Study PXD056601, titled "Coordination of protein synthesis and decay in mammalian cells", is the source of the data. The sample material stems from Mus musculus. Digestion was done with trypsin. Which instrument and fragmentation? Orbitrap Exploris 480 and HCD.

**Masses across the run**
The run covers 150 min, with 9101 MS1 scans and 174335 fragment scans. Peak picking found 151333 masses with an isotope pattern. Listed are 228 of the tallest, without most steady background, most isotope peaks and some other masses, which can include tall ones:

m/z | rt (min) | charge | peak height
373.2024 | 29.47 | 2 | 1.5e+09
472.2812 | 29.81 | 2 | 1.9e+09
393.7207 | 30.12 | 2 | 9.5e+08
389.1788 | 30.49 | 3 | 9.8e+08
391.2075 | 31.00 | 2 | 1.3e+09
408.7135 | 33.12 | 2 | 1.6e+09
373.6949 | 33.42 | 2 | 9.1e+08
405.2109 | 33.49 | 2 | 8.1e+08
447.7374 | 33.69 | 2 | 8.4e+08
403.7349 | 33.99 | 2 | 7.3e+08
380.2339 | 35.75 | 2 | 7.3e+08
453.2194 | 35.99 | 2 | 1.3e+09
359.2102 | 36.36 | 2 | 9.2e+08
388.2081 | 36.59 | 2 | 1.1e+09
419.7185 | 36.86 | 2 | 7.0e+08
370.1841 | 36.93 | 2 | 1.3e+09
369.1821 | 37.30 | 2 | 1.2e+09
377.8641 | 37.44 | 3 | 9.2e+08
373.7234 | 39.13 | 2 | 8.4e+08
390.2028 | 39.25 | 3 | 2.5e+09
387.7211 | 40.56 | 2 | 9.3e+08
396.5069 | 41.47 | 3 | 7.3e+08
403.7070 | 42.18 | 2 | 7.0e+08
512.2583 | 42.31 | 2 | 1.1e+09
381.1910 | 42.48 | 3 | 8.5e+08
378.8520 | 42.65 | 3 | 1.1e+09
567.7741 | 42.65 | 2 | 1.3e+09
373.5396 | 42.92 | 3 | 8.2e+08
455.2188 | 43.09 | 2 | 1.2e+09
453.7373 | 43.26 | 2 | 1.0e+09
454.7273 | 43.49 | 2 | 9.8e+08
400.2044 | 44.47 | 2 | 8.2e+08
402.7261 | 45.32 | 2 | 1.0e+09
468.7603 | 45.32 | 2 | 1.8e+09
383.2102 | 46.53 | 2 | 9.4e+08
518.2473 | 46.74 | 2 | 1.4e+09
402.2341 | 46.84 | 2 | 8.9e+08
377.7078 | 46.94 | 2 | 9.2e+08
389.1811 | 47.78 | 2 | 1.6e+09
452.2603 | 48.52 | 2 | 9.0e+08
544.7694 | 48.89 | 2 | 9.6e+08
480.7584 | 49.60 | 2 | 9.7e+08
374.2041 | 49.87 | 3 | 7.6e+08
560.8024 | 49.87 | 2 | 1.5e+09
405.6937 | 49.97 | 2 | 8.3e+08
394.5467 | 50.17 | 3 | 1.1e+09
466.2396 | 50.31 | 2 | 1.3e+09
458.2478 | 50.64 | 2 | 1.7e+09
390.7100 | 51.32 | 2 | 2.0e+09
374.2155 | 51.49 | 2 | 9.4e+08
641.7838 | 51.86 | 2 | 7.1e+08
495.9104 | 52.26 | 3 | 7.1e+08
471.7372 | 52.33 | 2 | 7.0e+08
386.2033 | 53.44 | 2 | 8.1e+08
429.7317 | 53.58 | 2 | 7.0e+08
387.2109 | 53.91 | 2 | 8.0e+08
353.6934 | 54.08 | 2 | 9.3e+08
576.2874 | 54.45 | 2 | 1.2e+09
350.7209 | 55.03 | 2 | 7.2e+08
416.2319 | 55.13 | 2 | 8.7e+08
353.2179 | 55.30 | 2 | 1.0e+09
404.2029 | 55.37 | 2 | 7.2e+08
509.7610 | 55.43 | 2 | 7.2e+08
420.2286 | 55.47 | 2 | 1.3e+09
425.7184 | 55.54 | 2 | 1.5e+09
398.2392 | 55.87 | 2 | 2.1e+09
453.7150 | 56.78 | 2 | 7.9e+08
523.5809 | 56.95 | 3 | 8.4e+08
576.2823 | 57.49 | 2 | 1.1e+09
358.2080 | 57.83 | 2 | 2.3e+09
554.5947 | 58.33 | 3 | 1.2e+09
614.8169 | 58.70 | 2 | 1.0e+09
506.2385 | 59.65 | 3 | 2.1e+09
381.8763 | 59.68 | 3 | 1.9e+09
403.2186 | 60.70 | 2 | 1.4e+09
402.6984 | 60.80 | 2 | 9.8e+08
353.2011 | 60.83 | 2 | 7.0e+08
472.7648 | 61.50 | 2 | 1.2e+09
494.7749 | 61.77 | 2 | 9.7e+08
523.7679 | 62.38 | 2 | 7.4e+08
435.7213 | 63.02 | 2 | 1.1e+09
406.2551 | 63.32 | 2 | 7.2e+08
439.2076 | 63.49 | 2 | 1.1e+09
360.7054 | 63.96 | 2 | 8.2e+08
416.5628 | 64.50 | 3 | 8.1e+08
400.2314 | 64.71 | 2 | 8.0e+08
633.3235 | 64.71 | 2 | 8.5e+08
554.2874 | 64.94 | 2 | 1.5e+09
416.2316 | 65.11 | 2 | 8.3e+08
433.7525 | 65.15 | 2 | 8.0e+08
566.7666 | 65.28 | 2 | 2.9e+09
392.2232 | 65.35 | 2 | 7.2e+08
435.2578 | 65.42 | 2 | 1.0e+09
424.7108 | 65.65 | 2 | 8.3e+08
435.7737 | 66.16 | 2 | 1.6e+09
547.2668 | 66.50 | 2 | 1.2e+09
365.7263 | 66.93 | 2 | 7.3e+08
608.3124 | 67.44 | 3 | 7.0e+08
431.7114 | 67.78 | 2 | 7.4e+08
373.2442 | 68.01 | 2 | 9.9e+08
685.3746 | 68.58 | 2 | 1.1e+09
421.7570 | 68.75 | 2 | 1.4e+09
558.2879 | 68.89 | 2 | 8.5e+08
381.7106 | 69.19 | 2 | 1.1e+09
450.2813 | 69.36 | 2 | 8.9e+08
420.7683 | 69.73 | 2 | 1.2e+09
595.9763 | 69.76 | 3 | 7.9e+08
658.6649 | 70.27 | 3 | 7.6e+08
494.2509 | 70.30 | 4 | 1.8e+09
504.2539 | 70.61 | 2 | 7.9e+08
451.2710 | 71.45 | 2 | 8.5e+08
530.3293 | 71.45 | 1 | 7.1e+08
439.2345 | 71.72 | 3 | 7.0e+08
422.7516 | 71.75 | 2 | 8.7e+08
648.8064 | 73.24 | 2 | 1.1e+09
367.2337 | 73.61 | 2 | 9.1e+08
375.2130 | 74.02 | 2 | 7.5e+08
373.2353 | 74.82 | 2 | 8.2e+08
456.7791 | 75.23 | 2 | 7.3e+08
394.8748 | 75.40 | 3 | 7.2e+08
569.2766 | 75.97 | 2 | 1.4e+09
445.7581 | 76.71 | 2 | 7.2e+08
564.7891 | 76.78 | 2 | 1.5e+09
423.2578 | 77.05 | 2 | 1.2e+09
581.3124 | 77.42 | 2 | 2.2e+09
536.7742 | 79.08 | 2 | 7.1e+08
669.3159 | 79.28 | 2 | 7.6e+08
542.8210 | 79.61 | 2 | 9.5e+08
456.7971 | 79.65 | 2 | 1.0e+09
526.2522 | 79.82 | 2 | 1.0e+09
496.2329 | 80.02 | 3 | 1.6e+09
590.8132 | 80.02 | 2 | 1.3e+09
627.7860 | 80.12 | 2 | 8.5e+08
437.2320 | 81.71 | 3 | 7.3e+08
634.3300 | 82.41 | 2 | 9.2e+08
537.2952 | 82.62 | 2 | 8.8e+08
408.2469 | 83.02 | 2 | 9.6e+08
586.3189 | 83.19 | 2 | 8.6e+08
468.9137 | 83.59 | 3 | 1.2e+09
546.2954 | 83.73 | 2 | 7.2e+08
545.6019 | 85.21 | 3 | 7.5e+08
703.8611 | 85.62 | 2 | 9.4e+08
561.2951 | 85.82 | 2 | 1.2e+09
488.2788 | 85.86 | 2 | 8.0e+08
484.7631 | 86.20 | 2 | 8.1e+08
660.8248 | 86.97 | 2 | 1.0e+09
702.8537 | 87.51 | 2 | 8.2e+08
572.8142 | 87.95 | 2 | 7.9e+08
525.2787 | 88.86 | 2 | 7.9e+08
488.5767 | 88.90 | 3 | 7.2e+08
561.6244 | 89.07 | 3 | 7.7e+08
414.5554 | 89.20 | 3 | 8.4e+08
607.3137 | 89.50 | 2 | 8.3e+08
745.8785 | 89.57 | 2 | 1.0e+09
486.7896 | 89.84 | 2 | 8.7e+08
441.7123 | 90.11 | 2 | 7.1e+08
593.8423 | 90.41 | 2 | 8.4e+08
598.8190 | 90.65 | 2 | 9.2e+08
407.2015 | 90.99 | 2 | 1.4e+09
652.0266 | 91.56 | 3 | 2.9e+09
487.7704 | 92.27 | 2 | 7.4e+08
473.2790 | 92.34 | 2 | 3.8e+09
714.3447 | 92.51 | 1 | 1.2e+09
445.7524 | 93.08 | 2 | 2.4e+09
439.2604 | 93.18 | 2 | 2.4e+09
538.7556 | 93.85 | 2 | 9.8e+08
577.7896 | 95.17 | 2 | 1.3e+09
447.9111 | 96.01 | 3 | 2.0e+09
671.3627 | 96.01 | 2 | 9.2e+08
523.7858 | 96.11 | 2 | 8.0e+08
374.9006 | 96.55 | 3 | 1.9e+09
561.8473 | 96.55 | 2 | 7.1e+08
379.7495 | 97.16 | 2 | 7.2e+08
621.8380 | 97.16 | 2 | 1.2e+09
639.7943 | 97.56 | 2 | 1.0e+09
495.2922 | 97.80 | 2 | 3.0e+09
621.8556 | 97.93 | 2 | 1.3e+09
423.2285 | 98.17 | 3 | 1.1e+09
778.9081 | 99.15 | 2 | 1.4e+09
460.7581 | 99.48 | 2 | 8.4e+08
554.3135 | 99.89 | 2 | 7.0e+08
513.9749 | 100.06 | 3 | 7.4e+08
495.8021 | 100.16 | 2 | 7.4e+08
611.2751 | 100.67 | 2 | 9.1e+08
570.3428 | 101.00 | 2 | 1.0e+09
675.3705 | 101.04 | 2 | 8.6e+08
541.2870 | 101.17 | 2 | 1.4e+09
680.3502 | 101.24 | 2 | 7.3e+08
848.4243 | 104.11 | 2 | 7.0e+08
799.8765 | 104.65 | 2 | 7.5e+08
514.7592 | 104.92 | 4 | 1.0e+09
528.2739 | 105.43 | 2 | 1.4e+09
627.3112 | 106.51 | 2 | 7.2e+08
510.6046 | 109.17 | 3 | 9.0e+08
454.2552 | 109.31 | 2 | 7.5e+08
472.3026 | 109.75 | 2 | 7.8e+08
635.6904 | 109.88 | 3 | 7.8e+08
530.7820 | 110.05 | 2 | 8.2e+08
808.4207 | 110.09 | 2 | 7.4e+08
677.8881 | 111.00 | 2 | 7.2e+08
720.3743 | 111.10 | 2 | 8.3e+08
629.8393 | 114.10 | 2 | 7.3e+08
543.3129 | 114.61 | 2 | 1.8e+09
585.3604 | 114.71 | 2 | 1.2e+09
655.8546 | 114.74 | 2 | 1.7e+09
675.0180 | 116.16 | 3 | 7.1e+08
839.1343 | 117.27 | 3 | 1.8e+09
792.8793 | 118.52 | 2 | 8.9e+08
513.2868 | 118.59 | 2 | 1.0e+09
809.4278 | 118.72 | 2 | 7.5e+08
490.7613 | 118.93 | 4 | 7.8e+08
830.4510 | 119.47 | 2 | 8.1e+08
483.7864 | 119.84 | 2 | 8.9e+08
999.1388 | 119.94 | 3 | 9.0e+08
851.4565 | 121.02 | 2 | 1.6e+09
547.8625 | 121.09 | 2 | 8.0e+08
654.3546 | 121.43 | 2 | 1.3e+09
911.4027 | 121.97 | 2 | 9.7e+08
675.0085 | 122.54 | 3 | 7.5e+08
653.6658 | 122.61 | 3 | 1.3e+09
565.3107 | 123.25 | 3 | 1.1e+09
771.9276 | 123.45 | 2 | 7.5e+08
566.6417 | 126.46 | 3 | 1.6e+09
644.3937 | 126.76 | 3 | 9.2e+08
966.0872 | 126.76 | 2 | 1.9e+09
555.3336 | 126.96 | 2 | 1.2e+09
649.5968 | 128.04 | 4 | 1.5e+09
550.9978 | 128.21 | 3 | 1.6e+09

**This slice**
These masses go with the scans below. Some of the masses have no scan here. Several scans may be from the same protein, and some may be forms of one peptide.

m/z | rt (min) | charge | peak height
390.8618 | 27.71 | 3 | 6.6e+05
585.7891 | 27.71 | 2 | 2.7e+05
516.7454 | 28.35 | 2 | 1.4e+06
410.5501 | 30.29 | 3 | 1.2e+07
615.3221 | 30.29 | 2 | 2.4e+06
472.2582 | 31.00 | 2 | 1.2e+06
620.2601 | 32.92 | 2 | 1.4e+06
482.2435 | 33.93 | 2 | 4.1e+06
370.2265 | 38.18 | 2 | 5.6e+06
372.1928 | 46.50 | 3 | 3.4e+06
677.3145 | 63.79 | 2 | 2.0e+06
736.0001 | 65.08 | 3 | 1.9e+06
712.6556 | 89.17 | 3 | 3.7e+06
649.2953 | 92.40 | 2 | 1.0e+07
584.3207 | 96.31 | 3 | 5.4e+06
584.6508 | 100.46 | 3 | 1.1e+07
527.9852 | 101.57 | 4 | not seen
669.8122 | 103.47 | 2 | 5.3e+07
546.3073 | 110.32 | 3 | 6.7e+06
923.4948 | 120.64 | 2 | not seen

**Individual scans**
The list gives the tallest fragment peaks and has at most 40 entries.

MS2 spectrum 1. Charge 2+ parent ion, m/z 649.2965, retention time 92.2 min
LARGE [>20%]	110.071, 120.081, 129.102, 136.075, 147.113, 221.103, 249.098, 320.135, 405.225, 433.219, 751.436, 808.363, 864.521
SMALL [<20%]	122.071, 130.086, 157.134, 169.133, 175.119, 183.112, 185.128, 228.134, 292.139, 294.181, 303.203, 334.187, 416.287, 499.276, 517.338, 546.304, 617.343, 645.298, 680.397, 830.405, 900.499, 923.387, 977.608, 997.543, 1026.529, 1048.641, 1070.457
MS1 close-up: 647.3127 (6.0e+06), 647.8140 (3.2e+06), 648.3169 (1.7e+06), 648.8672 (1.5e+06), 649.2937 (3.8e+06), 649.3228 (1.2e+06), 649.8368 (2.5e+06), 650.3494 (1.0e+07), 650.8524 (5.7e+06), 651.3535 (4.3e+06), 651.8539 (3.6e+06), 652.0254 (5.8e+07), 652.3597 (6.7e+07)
Matched peaks: 175.12 = y1 +R, 645.30 = y5, 808.36 = y6 +Y, 923.39 = y7 +D, 1070.46 = y8 +F, 228.13 = b2 +LN, 120.08 = immonium F, 136.08 = immonium Y
Best match: LNFDYSYGYR
Match confidence: almost certain, 99%
Other contenders: none
From: La ribonucleoprotein 1B (Larp1b, F6U5V1)

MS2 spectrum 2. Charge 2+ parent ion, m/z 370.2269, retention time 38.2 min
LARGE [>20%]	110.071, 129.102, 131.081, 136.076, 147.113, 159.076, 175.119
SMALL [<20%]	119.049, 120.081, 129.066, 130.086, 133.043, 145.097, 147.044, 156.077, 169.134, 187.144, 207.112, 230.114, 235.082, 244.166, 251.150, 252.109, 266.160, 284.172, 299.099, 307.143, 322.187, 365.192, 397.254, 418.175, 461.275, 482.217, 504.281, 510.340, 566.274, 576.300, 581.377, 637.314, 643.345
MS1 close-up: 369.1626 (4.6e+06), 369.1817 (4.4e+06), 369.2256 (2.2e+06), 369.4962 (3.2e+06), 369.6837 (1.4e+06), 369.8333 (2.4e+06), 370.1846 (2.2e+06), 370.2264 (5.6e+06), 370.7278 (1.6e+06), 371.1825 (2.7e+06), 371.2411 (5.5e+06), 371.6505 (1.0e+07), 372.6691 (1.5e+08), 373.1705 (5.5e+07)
Matched peaks: 147.11 = y1 +K, 284.17 = y2 +H, 397.25 = y3 +L, 510.34 = y4 +L, 581.38 = y5 +A, 159.08 = b2 +SA, 230.11 = b3 +A, 129.10 = y1-H2O, 130.09 = y1-NH3, 266.16 = y2-H2O, 131.08 = a2, 110.07 = immonium H
Best match: SAALLHK
Match confidence: almost certain, 99%
Other contenders: none
From: Zinc finger ZZ-type and EF-hand domain-containing protein 1 (Zzef1, Q5SSH7)

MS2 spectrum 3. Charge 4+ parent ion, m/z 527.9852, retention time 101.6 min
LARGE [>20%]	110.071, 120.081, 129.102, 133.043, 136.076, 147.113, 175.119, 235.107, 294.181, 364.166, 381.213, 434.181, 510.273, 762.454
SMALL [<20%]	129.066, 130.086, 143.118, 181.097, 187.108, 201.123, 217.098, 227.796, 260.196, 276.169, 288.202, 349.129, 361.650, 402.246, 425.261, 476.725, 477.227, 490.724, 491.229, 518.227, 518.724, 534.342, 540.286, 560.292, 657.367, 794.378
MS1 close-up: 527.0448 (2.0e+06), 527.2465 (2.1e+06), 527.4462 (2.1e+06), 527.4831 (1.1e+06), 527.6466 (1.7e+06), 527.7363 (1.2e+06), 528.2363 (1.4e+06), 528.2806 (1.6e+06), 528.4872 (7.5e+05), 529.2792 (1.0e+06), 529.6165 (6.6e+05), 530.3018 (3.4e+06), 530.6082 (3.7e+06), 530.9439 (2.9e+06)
Matched peaks: 175.12 = y1 +R, 425.26 = y3 +LH, 540.29 = y4 +D, 235.11 = a2, 110.07 = immonium H, 120.08 = immonium F, 133.04 = immonium C(cam), 136.08 = immonium Y
Best match: DFTNYFGHLEGC(+57.02)GADLHR
Match confidence: about even, 60%
Other contenders: none
From: Zinc finger ZZ-type and EF-hand domain-containing protein 1 (Zzef1, Q5SSH7), if the peptide is right

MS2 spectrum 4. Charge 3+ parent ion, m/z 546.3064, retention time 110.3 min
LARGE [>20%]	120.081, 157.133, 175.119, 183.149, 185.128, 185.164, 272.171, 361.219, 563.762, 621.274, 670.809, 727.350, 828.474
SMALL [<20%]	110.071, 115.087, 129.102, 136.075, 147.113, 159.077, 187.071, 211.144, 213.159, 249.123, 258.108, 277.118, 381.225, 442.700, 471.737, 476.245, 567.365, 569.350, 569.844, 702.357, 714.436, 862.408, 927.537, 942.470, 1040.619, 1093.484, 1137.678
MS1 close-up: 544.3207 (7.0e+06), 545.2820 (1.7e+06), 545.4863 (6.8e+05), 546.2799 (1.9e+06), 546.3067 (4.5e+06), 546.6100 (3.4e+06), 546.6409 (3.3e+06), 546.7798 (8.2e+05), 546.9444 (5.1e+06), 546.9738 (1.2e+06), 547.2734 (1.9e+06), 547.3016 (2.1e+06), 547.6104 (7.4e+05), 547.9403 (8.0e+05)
Matched peaks: 147.11 = y1 +K, 567.37 = y5, 714.44 = y6 +F, 828.47 = y7 +N, 927.54 = y8 +V, 1040.62 = y9 +L, 1137.68 = y10 +P, 569.35 = y10^2+, 185.13 = b2 +LA, 129.10 = y1-H2O, 157.13 = a2, 258.11 = internal AGE, 110.07 = immonium H, 120.08 = immonium F
Best match: LAGEEPLVNFHLGLK
Match confidence: almost certain, 99%
Other contenders: none
From: a variant or close relative of Telomere-associated protein RIF1 (Rif1, Q6PR54)

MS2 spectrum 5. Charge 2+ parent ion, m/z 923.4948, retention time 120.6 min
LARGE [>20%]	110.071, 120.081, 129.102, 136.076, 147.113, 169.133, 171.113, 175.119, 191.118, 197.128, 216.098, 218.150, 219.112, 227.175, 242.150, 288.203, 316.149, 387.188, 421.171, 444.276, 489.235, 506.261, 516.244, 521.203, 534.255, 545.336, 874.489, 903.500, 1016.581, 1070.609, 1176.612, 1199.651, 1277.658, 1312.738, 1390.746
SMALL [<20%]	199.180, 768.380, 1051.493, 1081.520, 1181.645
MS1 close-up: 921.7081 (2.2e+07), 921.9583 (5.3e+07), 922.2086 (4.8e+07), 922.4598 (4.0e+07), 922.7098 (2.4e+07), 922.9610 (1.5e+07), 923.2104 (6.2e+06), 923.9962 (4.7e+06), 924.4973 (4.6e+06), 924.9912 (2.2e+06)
Matched peaks: 147.11 = y1 +K, 444.28 = y4 +PLS, 874.49 = y8, 1070.61 = y10 +PV, 1199.65 = y11 +E, 1312.74 = y12 +I, 219.11 = b2 +FA, 421.17 = b4 +SD, 534.26 = b5 +L, 129.10 = y1-H2O, 1181.65 = y11-H2O, 516.24 = b5-H2O, 191.12 = a2, 506.26 = a5, 316.15 = internal SDL, 387.19 = internal ASDL, 120.08 = immonium F
Best match: FASDLIEPVTLDTPLSK
Match confidence: almost certain, 99%
Other contenders: none
From: Telomere-associated protein RIF1 (Rif1, Q6PR54)

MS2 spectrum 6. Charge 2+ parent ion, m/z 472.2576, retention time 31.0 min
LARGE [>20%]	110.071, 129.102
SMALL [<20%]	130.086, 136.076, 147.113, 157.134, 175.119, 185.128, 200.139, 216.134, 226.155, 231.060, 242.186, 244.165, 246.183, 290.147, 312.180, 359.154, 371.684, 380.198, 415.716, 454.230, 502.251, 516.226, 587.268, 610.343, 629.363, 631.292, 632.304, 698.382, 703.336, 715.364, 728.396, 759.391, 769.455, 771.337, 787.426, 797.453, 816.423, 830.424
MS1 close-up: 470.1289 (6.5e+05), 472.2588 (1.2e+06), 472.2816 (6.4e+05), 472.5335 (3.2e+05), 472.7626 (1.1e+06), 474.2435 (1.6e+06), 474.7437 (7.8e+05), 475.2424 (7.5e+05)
Matched peaks: 147.11 = y1 +K, 244.17 = y2 +P, 502.25 = y4 +EE, 631.29 = y5 +E, 759.39 = y6 +K, 380.20 = y6^2+, 830.42 = y7 +A, 415.72 = y7^2+, 185.13 = b2 +LA, 129.10 = y1-H2O, 130.09 = y1-NH3, 226.16 = y2-H2O, 371.68 = y6-NH3^2+, 157.13 = a2, 516.23 = internal KEEE
Best match: LAKEEEPK
Match confidence: almost certain, 99%
Other contenders: none
From: MICOS complex subunit Mic27 (Apool, Q78IK4)

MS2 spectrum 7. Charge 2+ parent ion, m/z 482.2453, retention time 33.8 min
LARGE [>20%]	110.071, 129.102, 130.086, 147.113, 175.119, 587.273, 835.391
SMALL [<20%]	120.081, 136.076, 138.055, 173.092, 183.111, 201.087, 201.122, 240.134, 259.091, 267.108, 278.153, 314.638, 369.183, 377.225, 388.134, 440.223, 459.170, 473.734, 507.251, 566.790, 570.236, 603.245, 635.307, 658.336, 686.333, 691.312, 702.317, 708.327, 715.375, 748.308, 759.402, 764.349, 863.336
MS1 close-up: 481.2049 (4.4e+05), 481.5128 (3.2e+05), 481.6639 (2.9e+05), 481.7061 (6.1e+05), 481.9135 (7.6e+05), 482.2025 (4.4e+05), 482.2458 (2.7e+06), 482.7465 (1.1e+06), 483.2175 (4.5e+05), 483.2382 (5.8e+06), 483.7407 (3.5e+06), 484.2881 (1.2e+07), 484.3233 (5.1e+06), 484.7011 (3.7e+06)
Matched peaks: 147.11 = y1 +K, 278.15 = y2 +M, 377.23 = y3 +V, 635.31 = y5 +EE, 764.35 = y6 +E, 835.39 = y7 +A, 587.27 = b5, 686.33 = b6 +V, 129.10 = y1-H2O, 130.09 = y1-NH3, 183.11 = b2-NH3, 570.24 = b5-NH3, 473.73 = prec-NH3^2+, 388.13 = internal EEE, 459.17 = internal AEEE
Best match: KAEEEVMK
Match confidence: almost certain, 99%
Other contenders: none
From: Telomere-associated protein RIF1 (Rif1, Q6PR54)

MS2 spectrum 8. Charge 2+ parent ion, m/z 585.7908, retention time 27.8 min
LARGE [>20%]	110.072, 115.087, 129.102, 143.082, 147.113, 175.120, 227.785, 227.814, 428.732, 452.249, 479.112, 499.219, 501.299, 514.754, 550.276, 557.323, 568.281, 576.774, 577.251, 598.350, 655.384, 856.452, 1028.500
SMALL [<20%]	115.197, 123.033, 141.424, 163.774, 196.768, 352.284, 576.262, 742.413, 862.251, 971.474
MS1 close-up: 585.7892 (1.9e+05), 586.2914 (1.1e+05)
Matched peaks: 147.11 = y1 +K, 501.30 = y4 +PEK, 598.35 = y5 +P, 655.38 = y6 +G, 742.41 = y7 +S, 856.45 = y9 +GG, 428.73 = y9^2+, 971.47 = y10 +D, 1028.50 = y11 +G, 514.75 = y11^2+, 550.28 = y12^2+ +A, 143.08 = b2 +AA, 129.10 = y1-H2O, 115.09 = a2, 576.77 = prec-H2O^2+, 452.25 = internal PPEK
Best match: AAGDGGSGPPEKK
Match confidence: almost certain, 99%
Other contenders: none
From: E3 ubiquitin-protein ligase BRE1B (Rnf40, Q3U319)

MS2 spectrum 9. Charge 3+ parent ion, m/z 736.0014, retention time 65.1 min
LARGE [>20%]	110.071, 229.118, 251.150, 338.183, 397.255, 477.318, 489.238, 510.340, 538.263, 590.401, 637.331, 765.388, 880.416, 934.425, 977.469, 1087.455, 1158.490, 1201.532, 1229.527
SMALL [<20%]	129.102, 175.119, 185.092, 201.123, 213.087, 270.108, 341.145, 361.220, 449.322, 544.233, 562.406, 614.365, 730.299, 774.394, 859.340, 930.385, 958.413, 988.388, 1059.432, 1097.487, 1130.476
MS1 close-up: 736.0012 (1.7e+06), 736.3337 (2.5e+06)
Matched peaks: 175.12 = y1 +R, 338.18 = y2 +Y, 538.26 = y4 +AE, 637.33 = y5 +V, 765.39 = y7 +GA, 880.42 = y8 +D, 977.47 = y9 +P, 489.24 = y9^2+, 229.12 = b2 +VE, 958.41 = b8, 1087.46 = b9 +E, 544.23 = b9^2+, 1158.49 = b10 +A, 1229.53 = b11 +A, 201.12 = a2, 1201.53 = a11, 185.09 = internal PD-CO, 213.09 = internal PD, 270.11 = internal PDG, 341.15 = internal APDG
Best match: VEEGREEEEAAPDGAVAEYR
Match confidence: almost certain, 99%
Other contenders: none
From: Spliceosome-associated protein CWC27 homolog (Cwc27, Q3TKY6)
Probable co-eluting peptide: SEGTYC(+57.02)C(+57.02)GPVSVR/2 at m/z 736.32, with 361.22 = y3, 614.37 = y6, 774.39 = y7, 934.43 = y8, 1097.49 = y9

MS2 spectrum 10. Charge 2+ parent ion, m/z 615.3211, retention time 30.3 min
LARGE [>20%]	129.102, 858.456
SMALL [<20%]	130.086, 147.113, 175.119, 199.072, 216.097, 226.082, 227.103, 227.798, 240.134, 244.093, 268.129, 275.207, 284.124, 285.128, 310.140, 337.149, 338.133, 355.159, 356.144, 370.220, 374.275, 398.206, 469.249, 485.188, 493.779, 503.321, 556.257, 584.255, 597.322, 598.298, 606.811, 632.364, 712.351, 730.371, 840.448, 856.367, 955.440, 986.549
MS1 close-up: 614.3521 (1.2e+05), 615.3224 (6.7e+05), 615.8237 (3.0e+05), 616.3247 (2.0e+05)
Matched peaks: 147.11 = y1 +K, 275.21 = y2 +K, 374.28 = y3 +V, 503.32 = y4 +E, 632.36 = y5 +E, 858.46 = y7 +PE, 986.55 = y8 +K, 493.78 = y8^2+, 244.09 = b2 +NE, 856.37 = b7, 955.44 = b8 +V, 129.10 = y1-H2O, 130.09 = y1-NH3, 840.45 = y7-H2O, 226.08 = b2-H2O, 355.16 = b3-NH3, 216.10 = a2, 606.81 = prec-NH3^2+, 227.10 = internal PE, 338.13 = internal PEE-H2O, 356.14 = internal PEE, 485.19 = internal PEEE, 584.26 = internal PEEEV, 712.35 = internal PEEEVK
Best match: NEKPEEEVKK
Match confidence: almost certain, 99%
Other contenders: none
From: Spliceosome-associated protein CWC27 homolog (Cwc27, Q3TKY6)

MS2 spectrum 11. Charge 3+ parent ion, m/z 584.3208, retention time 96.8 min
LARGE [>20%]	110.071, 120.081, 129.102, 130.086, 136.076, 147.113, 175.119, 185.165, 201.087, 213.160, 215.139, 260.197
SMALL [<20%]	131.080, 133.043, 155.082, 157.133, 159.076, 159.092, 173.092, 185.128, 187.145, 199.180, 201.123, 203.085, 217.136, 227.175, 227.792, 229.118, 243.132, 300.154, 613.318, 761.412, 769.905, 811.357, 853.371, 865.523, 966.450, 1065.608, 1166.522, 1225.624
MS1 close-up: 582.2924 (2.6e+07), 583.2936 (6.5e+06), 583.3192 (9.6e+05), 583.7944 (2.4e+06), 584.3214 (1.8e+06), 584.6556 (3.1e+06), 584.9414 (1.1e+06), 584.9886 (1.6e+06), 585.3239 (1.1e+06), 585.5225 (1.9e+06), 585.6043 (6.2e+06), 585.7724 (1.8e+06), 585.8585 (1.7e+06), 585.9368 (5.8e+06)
Matched peaks: 147.11 = y1 +K, 260.20 = y2 +I, 187.15 = y3^2+ +L, 865.52 = y7, 1065.61 = y9 +AE, 1225.62 = y10 +C(+57.02), 613.32 = y10^2+, 769.91 = y13^2+ +EAL, 213.16 = b2 +LV, 129.10 = y1-H2O, 130.09 = y1-NH3, 185.17 = a2, 157.13 = internal AL-CO, 173.09 = internal EA-CO, 185.13 = internal AL, 199.18 = internal LI-CO, 201.09 = internal EA, 201.12 = internal VE-CO, 227.18 = internal LI, 229.12 = internal VE, 300.15 = internal VEA, 110.07 = immonium H, 133.04 = immonium C(cam)
Best match: LVEALC(+57.02)AEHQINLIK
Match confidence: almost certain, 99%
Other contenders: none
From: Small ribosomal subunit protein eS12 (Rps12, P63323)

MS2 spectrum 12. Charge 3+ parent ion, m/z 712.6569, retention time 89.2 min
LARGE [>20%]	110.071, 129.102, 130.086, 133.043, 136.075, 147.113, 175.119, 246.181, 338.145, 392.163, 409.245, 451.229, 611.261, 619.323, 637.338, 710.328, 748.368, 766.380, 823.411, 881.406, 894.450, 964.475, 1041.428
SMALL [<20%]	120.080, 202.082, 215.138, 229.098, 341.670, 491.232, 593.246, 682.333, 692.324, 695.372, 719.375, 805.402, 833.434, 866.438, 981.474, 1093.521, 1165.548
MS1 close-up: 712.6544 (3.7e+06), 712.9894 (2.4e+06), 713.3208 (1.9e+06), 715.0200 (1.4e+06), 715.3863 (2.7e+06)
Matched peaks: 147.11 = y1 +K, 246.18 = y2 +V, 409.25 = y3 +Y, 637.34 = y5 +PM, 766.38 = y6 +E, 881.41 = y7 +D, 1041.43 = y8 +C(+57.02), 338.15 = b3 +Q(+0.98)AH, 451.23 = b4 +L, 611.26 = b5 +C(+57.02), 710.33 = b6 +V, 823.41 = b7 +L, 894.45 = b8 +A, 981.47 = b9 +S, 129.10 = y1-H2O, 130.09 = y1-NH3, 748.37 = y6-H2O, 593.25 = b5-H2O, 692.32 = b6-H2O, 805.40 = b7-H2O, 682.33 = a6, 202.08 = internal SN, 392.16 = internal PMY, 491.23 = internal PMYV, 110.07 = immonium H, 133.04 = immonium C(cam), 136.08 = immonium Y
Best match: Q(+0.98)AHLC(+57.02)VLASNC(+57.02)DEPMYVK
Match confidence: almost certain, 99%
Other contenders: none
From: Small ribosomal subunit protein eS12 (Rps12, P63323)

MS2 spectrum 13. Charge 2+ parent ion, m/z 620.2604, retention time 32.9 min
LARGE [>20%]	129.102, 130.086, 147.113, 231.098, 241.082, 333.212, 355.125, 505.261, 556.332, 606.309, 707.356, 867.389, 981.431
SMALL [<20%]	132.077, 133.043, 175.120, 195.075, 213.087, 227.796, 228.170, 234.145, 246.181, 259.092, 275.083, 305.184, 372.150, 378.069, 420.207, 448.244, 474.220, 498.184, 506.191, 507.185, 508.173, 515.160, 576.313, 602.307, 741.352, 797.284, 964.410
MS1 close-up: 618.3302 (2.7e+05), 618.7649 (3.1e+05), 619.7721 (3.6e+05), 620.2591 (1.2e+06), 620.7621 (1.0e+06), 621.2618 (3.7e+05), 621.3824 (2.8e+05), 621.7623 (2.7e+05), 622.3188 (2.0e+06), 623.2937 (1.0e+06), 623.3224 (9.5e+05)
Matched peaks: 147.11 = y1 +K, 246.18 = y2 +V, 333.21 = y3 +S, 448.24 = y4 +D, 505.26 = y5 +G, 606.31 = y6 +T, 707.36 = y7 +T, 867.39 = y8 +C(+57.02), 981.43 = y9 +N, 259.09 = b2 +EE, 129.10 = y1-H2O, 130.09 = y1-NH3, 228.17 = y2-H2O, 964.41 = y9-NH3, 241.08 = b2-H2O, 355.13 = b3-H2O, 515.16 = b4-H2O, 231.10 = a2, 275.08 = internal NC(+57.02), 133.04 = immonium C(cam)
Best match: EENC(+57.02)TTGDSVK
Match confidence: almost certain, 99%
Other contenders: none
From: Telomere-associated protein RIF1 (Rif1, Q6PR54)

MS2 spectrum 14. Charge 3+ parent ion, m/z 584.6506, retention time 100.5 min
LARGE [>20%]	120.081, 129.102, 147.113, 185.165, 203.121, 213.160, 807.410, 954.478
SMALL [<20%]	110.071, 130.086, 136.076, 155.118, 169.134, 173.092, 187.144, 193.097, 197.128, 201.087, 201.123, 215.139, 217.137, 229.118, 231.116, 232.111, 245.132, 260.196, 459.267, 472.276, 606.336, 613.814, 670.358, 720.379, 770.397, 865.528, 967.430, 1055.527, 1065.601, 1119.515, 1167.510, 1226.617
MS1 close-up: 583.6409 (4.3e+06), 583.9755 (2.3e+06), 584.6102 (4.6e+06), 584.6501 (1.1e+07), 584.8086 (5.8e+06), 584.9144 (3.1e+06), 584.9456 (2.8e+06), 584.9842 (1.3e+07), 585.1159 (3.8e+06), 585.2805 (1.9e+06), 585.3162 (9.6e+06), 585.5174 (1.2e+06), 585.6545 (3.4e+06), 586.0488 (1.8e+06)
Matched peaks: 147.11 = y1 +K, 260.20 = y2 +I, 187.14 = y3^2+ +L, 1226.62 = y10, 613.81 = y10^2+, 670.36 = y11^2+ +L, 770.40 = y13^2+ +EA, 213.16 = b2 +LV, 129.10 = y1-H2O, 130.09 = y1-NH3, 185.17 = a2, 110.07 = immonium H
Best match: LVEALC(+57.02)AEHQIN(+0.98)LIK
Match confidence: less likely, 30%
Other contenders: LVEALC(+57.02)AEHQ(+0.98)INLIK [less likely, 25%]
From: Small ribosomal subunit protein eS12 (Rps12, P63323), if the peptide is right

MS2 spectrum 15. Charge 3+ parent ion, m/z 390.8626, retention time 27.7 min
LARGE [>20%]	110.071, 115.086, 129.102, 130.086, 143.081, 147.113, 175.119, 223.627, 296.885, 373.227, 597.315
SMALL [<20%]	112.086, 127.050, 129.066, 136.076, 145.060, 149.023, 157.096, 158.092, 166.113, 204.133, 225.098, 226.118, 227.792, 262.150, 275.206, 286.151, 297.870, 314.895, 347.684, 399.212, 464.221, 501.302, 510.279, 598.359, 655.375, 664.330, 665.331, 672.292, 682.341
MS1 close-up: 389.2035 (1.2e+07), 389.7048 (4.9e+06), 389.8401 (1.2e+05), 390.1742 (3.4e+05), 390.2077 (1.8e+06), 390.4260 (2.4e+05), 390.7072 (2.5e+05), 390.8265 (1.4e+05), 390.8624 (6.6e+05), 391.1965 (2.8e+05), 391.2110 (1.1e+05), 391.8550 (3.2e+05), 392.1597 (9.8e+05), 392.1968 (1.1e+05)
Same neutral mass as scan 8, in a different charge state and at about the same time. The peaks in common include scan 8's b2, y1, y4, y5 and y6.
Matched peaks: 147.11 = y1 +K, 275.21 = y2 +K, 501.30 = y4 +PE, 598.36 = y5 +P, 655.38 = y6 +G, 143.08 = b2 +AA, 129.10 = y1-H2O, 130.09 = y1-NH3, 115.09 = a2
Best match: AAGDGGSGPPEKK
Match confidence: almost certain, 99%
Other contenders: none
From: E3 ubiquitin-protein ligase BRE1B (Rnf40, Q3U319)

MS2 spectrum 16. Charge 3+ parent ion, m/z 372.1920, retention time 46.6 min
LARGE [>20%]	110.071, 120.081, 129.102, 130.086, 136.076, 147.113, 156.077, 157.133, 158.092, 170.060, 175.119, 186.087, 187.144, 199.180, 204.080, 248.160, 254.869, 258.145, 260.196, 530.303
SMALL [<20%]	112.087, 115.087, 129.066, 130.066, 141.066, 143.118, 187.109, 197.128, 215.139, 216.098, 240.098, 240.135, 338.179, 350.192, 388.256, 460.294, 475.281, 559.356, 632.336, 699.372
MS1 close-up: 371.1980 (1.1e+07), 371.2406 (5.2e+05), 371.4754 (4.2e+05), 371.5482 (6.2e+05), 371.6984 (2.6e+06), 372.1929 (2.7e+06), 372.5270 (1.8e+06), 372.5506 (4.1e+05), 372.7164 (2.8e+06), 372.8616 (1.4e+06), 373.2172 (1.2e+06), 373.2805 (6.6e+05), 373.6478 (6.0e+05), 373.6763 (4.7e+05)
Matched peaks: 147.11 = y1 +K, 248.16 = y2 +T, 475.28 = y4 +IN, 699.37 = y6 +SH, 350.19 = y6^2+, 129.10 = y1-H2O, 130.09 = y1-NH3, 204.08 = a2, 338.18 = internal LSH, 110.07 = immonium H
Best match: AC(+57.02)ALSHINTK
Match confidence: highly likely, 90%
Other contenders: none
From: Quinone oxidoreductase-like protein 1 (Cryzl1, Q921W4)

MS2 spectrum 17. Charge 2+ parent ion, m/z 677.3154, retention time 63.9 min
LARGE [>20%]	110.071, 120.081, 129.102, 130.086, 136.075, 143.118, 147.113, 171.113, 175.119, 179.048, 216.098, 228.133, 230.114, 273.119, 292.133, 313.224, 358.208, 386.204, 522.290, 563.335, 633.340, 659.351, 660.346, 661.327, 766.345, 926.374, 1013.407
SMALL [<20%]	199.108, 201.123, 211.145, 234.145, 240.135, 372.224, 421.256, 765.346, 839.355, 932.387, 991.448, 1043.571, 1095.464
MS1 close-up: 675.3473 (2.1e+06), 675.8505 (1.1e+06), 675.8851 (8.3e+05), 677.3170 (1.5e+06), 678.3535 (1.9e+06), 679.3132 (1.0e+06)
Matched peaks: 147.11 = y1 +K, 234.15 = y2 +S, 839.36 = y7, 926.37 = y8 +S, 1013.41 = y9 +S, 171.11 = b2 +LG, 228.13 = b3 +G, 129.10 = y1-H2O, 130.09 = y1-NH3, 143.12 = a2
Best match: LGGISSTEEMDSK
Match confidence: almost certain, 99%
Other contenders: none
From: E3 ubiquitin-protein ligase BRE1B (Rnf40, Q3U319)

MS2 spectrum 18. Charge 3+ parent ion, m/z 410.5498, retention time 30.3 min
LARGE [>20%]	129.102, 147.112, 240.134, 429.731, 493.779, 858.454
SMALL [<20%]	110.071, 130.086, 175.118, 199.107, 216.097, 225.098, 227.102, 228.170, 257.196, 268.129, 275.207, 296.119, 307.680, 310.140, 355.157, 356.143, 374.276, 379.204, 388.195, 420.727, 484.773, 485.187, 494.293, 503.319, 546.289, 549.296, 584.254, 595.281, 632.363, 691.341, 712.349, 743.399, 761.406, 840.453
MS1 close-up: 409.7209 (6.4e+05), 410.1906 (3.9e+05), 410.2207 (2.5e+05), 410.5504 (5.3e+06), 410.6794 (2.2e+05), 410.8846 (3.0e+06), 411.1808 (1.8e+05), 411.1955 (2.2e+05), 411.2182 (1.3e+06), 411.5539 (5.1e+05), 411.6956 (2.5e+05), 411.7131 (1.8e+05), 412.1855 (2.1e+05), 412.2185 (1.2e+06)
The same neutral mass as scan 10, at another charge and at about the same time. Recurring here: scan 10's y1, y2, y3, y4, y5, y7 and y8^2+.
Matched peaks: 147.11 = y1 +K, 275.21 = y2 +K, 374.28 = y3 +V, 503.32 = y4 +E, 632.36 = y5 +E, 761.41 = y6 +E, 858.45 = y7 +P, 429.73 = y7^2+, 493.78 = y8^2+ +K, 129.10 = y1-H2O, 130.09 = y1-NH3, 257.20 = y2-H2O, 307.68 = y5-H2O^2+, 743.40 = y6-H2O, 840.45 = y7-H2O, 420.73 = y7-H2O^2+, 484.77 = y8-H2O^2+, 549.30 = y9-H2O^2+, 355.16 = b3-NH3, 216.10 = a2, 199.11 = internal PE-CO, 227.10 = internal PE, 228.17 = internal VK, 356.14 = internal PEE, 485.19 = internal PEEE, 584.25 = internal PEEEV, 712.35 = internal PEEEVK
Best match: NEKPEEEVKK
Match confidence: almost certain, 99%
Other contenders: none
From: Spliceosome-associated protein CWC27 homolog (Cwc27, Q3TKY6)

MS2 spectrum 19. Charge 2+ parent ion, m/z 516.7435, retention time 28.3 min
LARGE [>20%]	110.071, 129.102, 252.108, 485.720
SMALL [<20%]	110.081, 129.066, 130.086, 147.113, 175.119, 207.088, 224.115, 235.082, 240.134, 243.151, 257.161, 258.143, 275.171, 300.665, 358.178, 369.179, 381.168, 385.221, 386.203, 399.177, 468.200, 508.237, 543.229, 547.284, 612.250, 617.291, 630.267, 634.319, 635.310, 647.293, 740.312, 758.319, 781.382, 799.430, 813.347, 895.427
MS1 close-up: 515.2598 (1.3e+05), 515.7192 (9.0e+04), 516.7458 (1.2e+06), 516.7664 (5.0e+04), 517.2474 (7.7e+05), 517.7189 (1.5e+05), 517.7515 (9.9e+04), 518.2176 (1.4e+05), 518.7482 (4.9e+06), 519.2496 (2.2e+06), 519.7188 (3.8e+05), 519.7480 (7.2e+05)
Matched peaks: 147.11 = y1 +K, 275.17 = y2 +Q, 547.28 = y5 +GSQ, 634.32 = y6 +S, 781.38 = y7 +F, 895.43 = y8 +N, 252.11 = b2 +HN, 399.18 = b3 +F, 543.23 = b5 +SG, 630.27 = b6 +S, 758.32 = b7 +Q, 129.10 = y1-H2O, 130.09 = y1-NH3, 257.16 = y2-H2O, 258.14 = y2-NH3, 385.22 = y3-H2O, 386.20 = y3-NH3, 617.29 = y6-NH3, 235.08 = b2-NH3, 381.17 = b3-H2O, 468.20 = b4-H2O, 612.25 = b6-H2O, 740.31 = b7-H2O, 224.12 = a2, 508.24 = prec-NH3^2+, 110.07 = immonium H
Best match: HNFSGSQQK
Match confidence: almost certain, 99%
Other contenders: none
From: Zinc finger ZZ-type and EF-hand domain-containing protein 1 (Zzef1, Q5SSH7)

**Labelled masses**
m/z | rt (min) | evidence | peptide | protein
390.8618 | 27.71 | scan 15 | AAGDGGSGPPEKK | Rnf40
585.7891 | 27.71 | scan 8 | AAGDGGSGPPEKK | Rnf40
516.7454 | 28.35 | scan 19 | HNFSGSQQK | Zzef1
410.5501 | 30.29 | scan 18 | NEKPEEEVKK | Cwc27
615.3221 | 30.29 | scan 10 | NEKPEEEVKK | Cwc27
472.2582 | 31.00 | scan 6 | LAKEEEPK | Apool
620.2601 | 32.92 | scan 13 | EENC(+57.02)TTGDSVK | Rif1
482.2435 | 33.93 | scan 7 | KAEEEVMK | Rif1
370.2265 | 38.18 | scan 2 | SAALLHK | Zzef1
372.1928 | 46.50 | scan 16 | AC(+57.02)ALSHINTK | Cryzl1
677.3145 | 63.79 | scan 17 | LGGISSTEEMDSK | Rnf40
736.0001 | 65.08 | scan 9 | VEEGREEEEAAPDGAVAEYR | Cwc27
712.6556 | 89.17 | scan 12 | Q(+0.98)AHLC(+57.02)VLASNC(+57.02)DEPMYVK | Rps12
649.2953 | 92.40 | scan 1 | LNFDYSYGYR | Larp1b
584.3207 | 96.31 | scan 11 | LVEALC(+57.02)AEHQINLIK | Rps12
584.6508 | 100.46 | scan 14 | LVEALC(+57.02)AEHQIN(+0.98)LIK (only a guess) | Rps12, if the peptide is right
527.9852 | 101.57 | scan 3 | DFTNYFGHLEGC(+57.02)GADLHR (uncertain) | Zzef1, if the peptide is right
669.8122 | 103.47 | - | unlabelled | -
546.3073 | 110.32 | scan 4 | LAGEEPLVNFHLGLK | a variant or close relative of Rif1
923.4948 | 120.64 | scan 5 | FASDLIEPVTLDTPLSK | Rif1

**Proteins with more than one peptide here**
- Scans 2 and 19: 2 peptides of Zinc finger ZZ-type and EF-hand domain-containing protein 1 (Zzef1, Q5SSH7). These scans cover residues 2550-2556 and 2719-2727 of its 2924 residues. Scan 3 may belong here too.
- Scans 4, 5, 7 and 13: 4 peptides of Telomere-associated protein RIF1 (Rif1, Q6PR54) or of its close relatives.
- Scans 8, 15 and 17: 2 peptides of E3 ubiquitin-protein ligase BRE1B (Rnf40, Q3U319). These scans cover residues 9-21 and 38-50 of its 1001 residues.
- Scans 9, 10 and 18: 2 peptides of Spliceosome-associated protein CWC27 homolog (Cwc27, Q3TKY6). These scans cover residues 184-193 and 339-358 of its 469 residues.
- Scans 11 and 12: 2 peptides of Small ribosomal subunit protein eS12 (Rps12, P63323). These scans cover residues 46-78 of its 132 residues. Scan 14 may belong here too.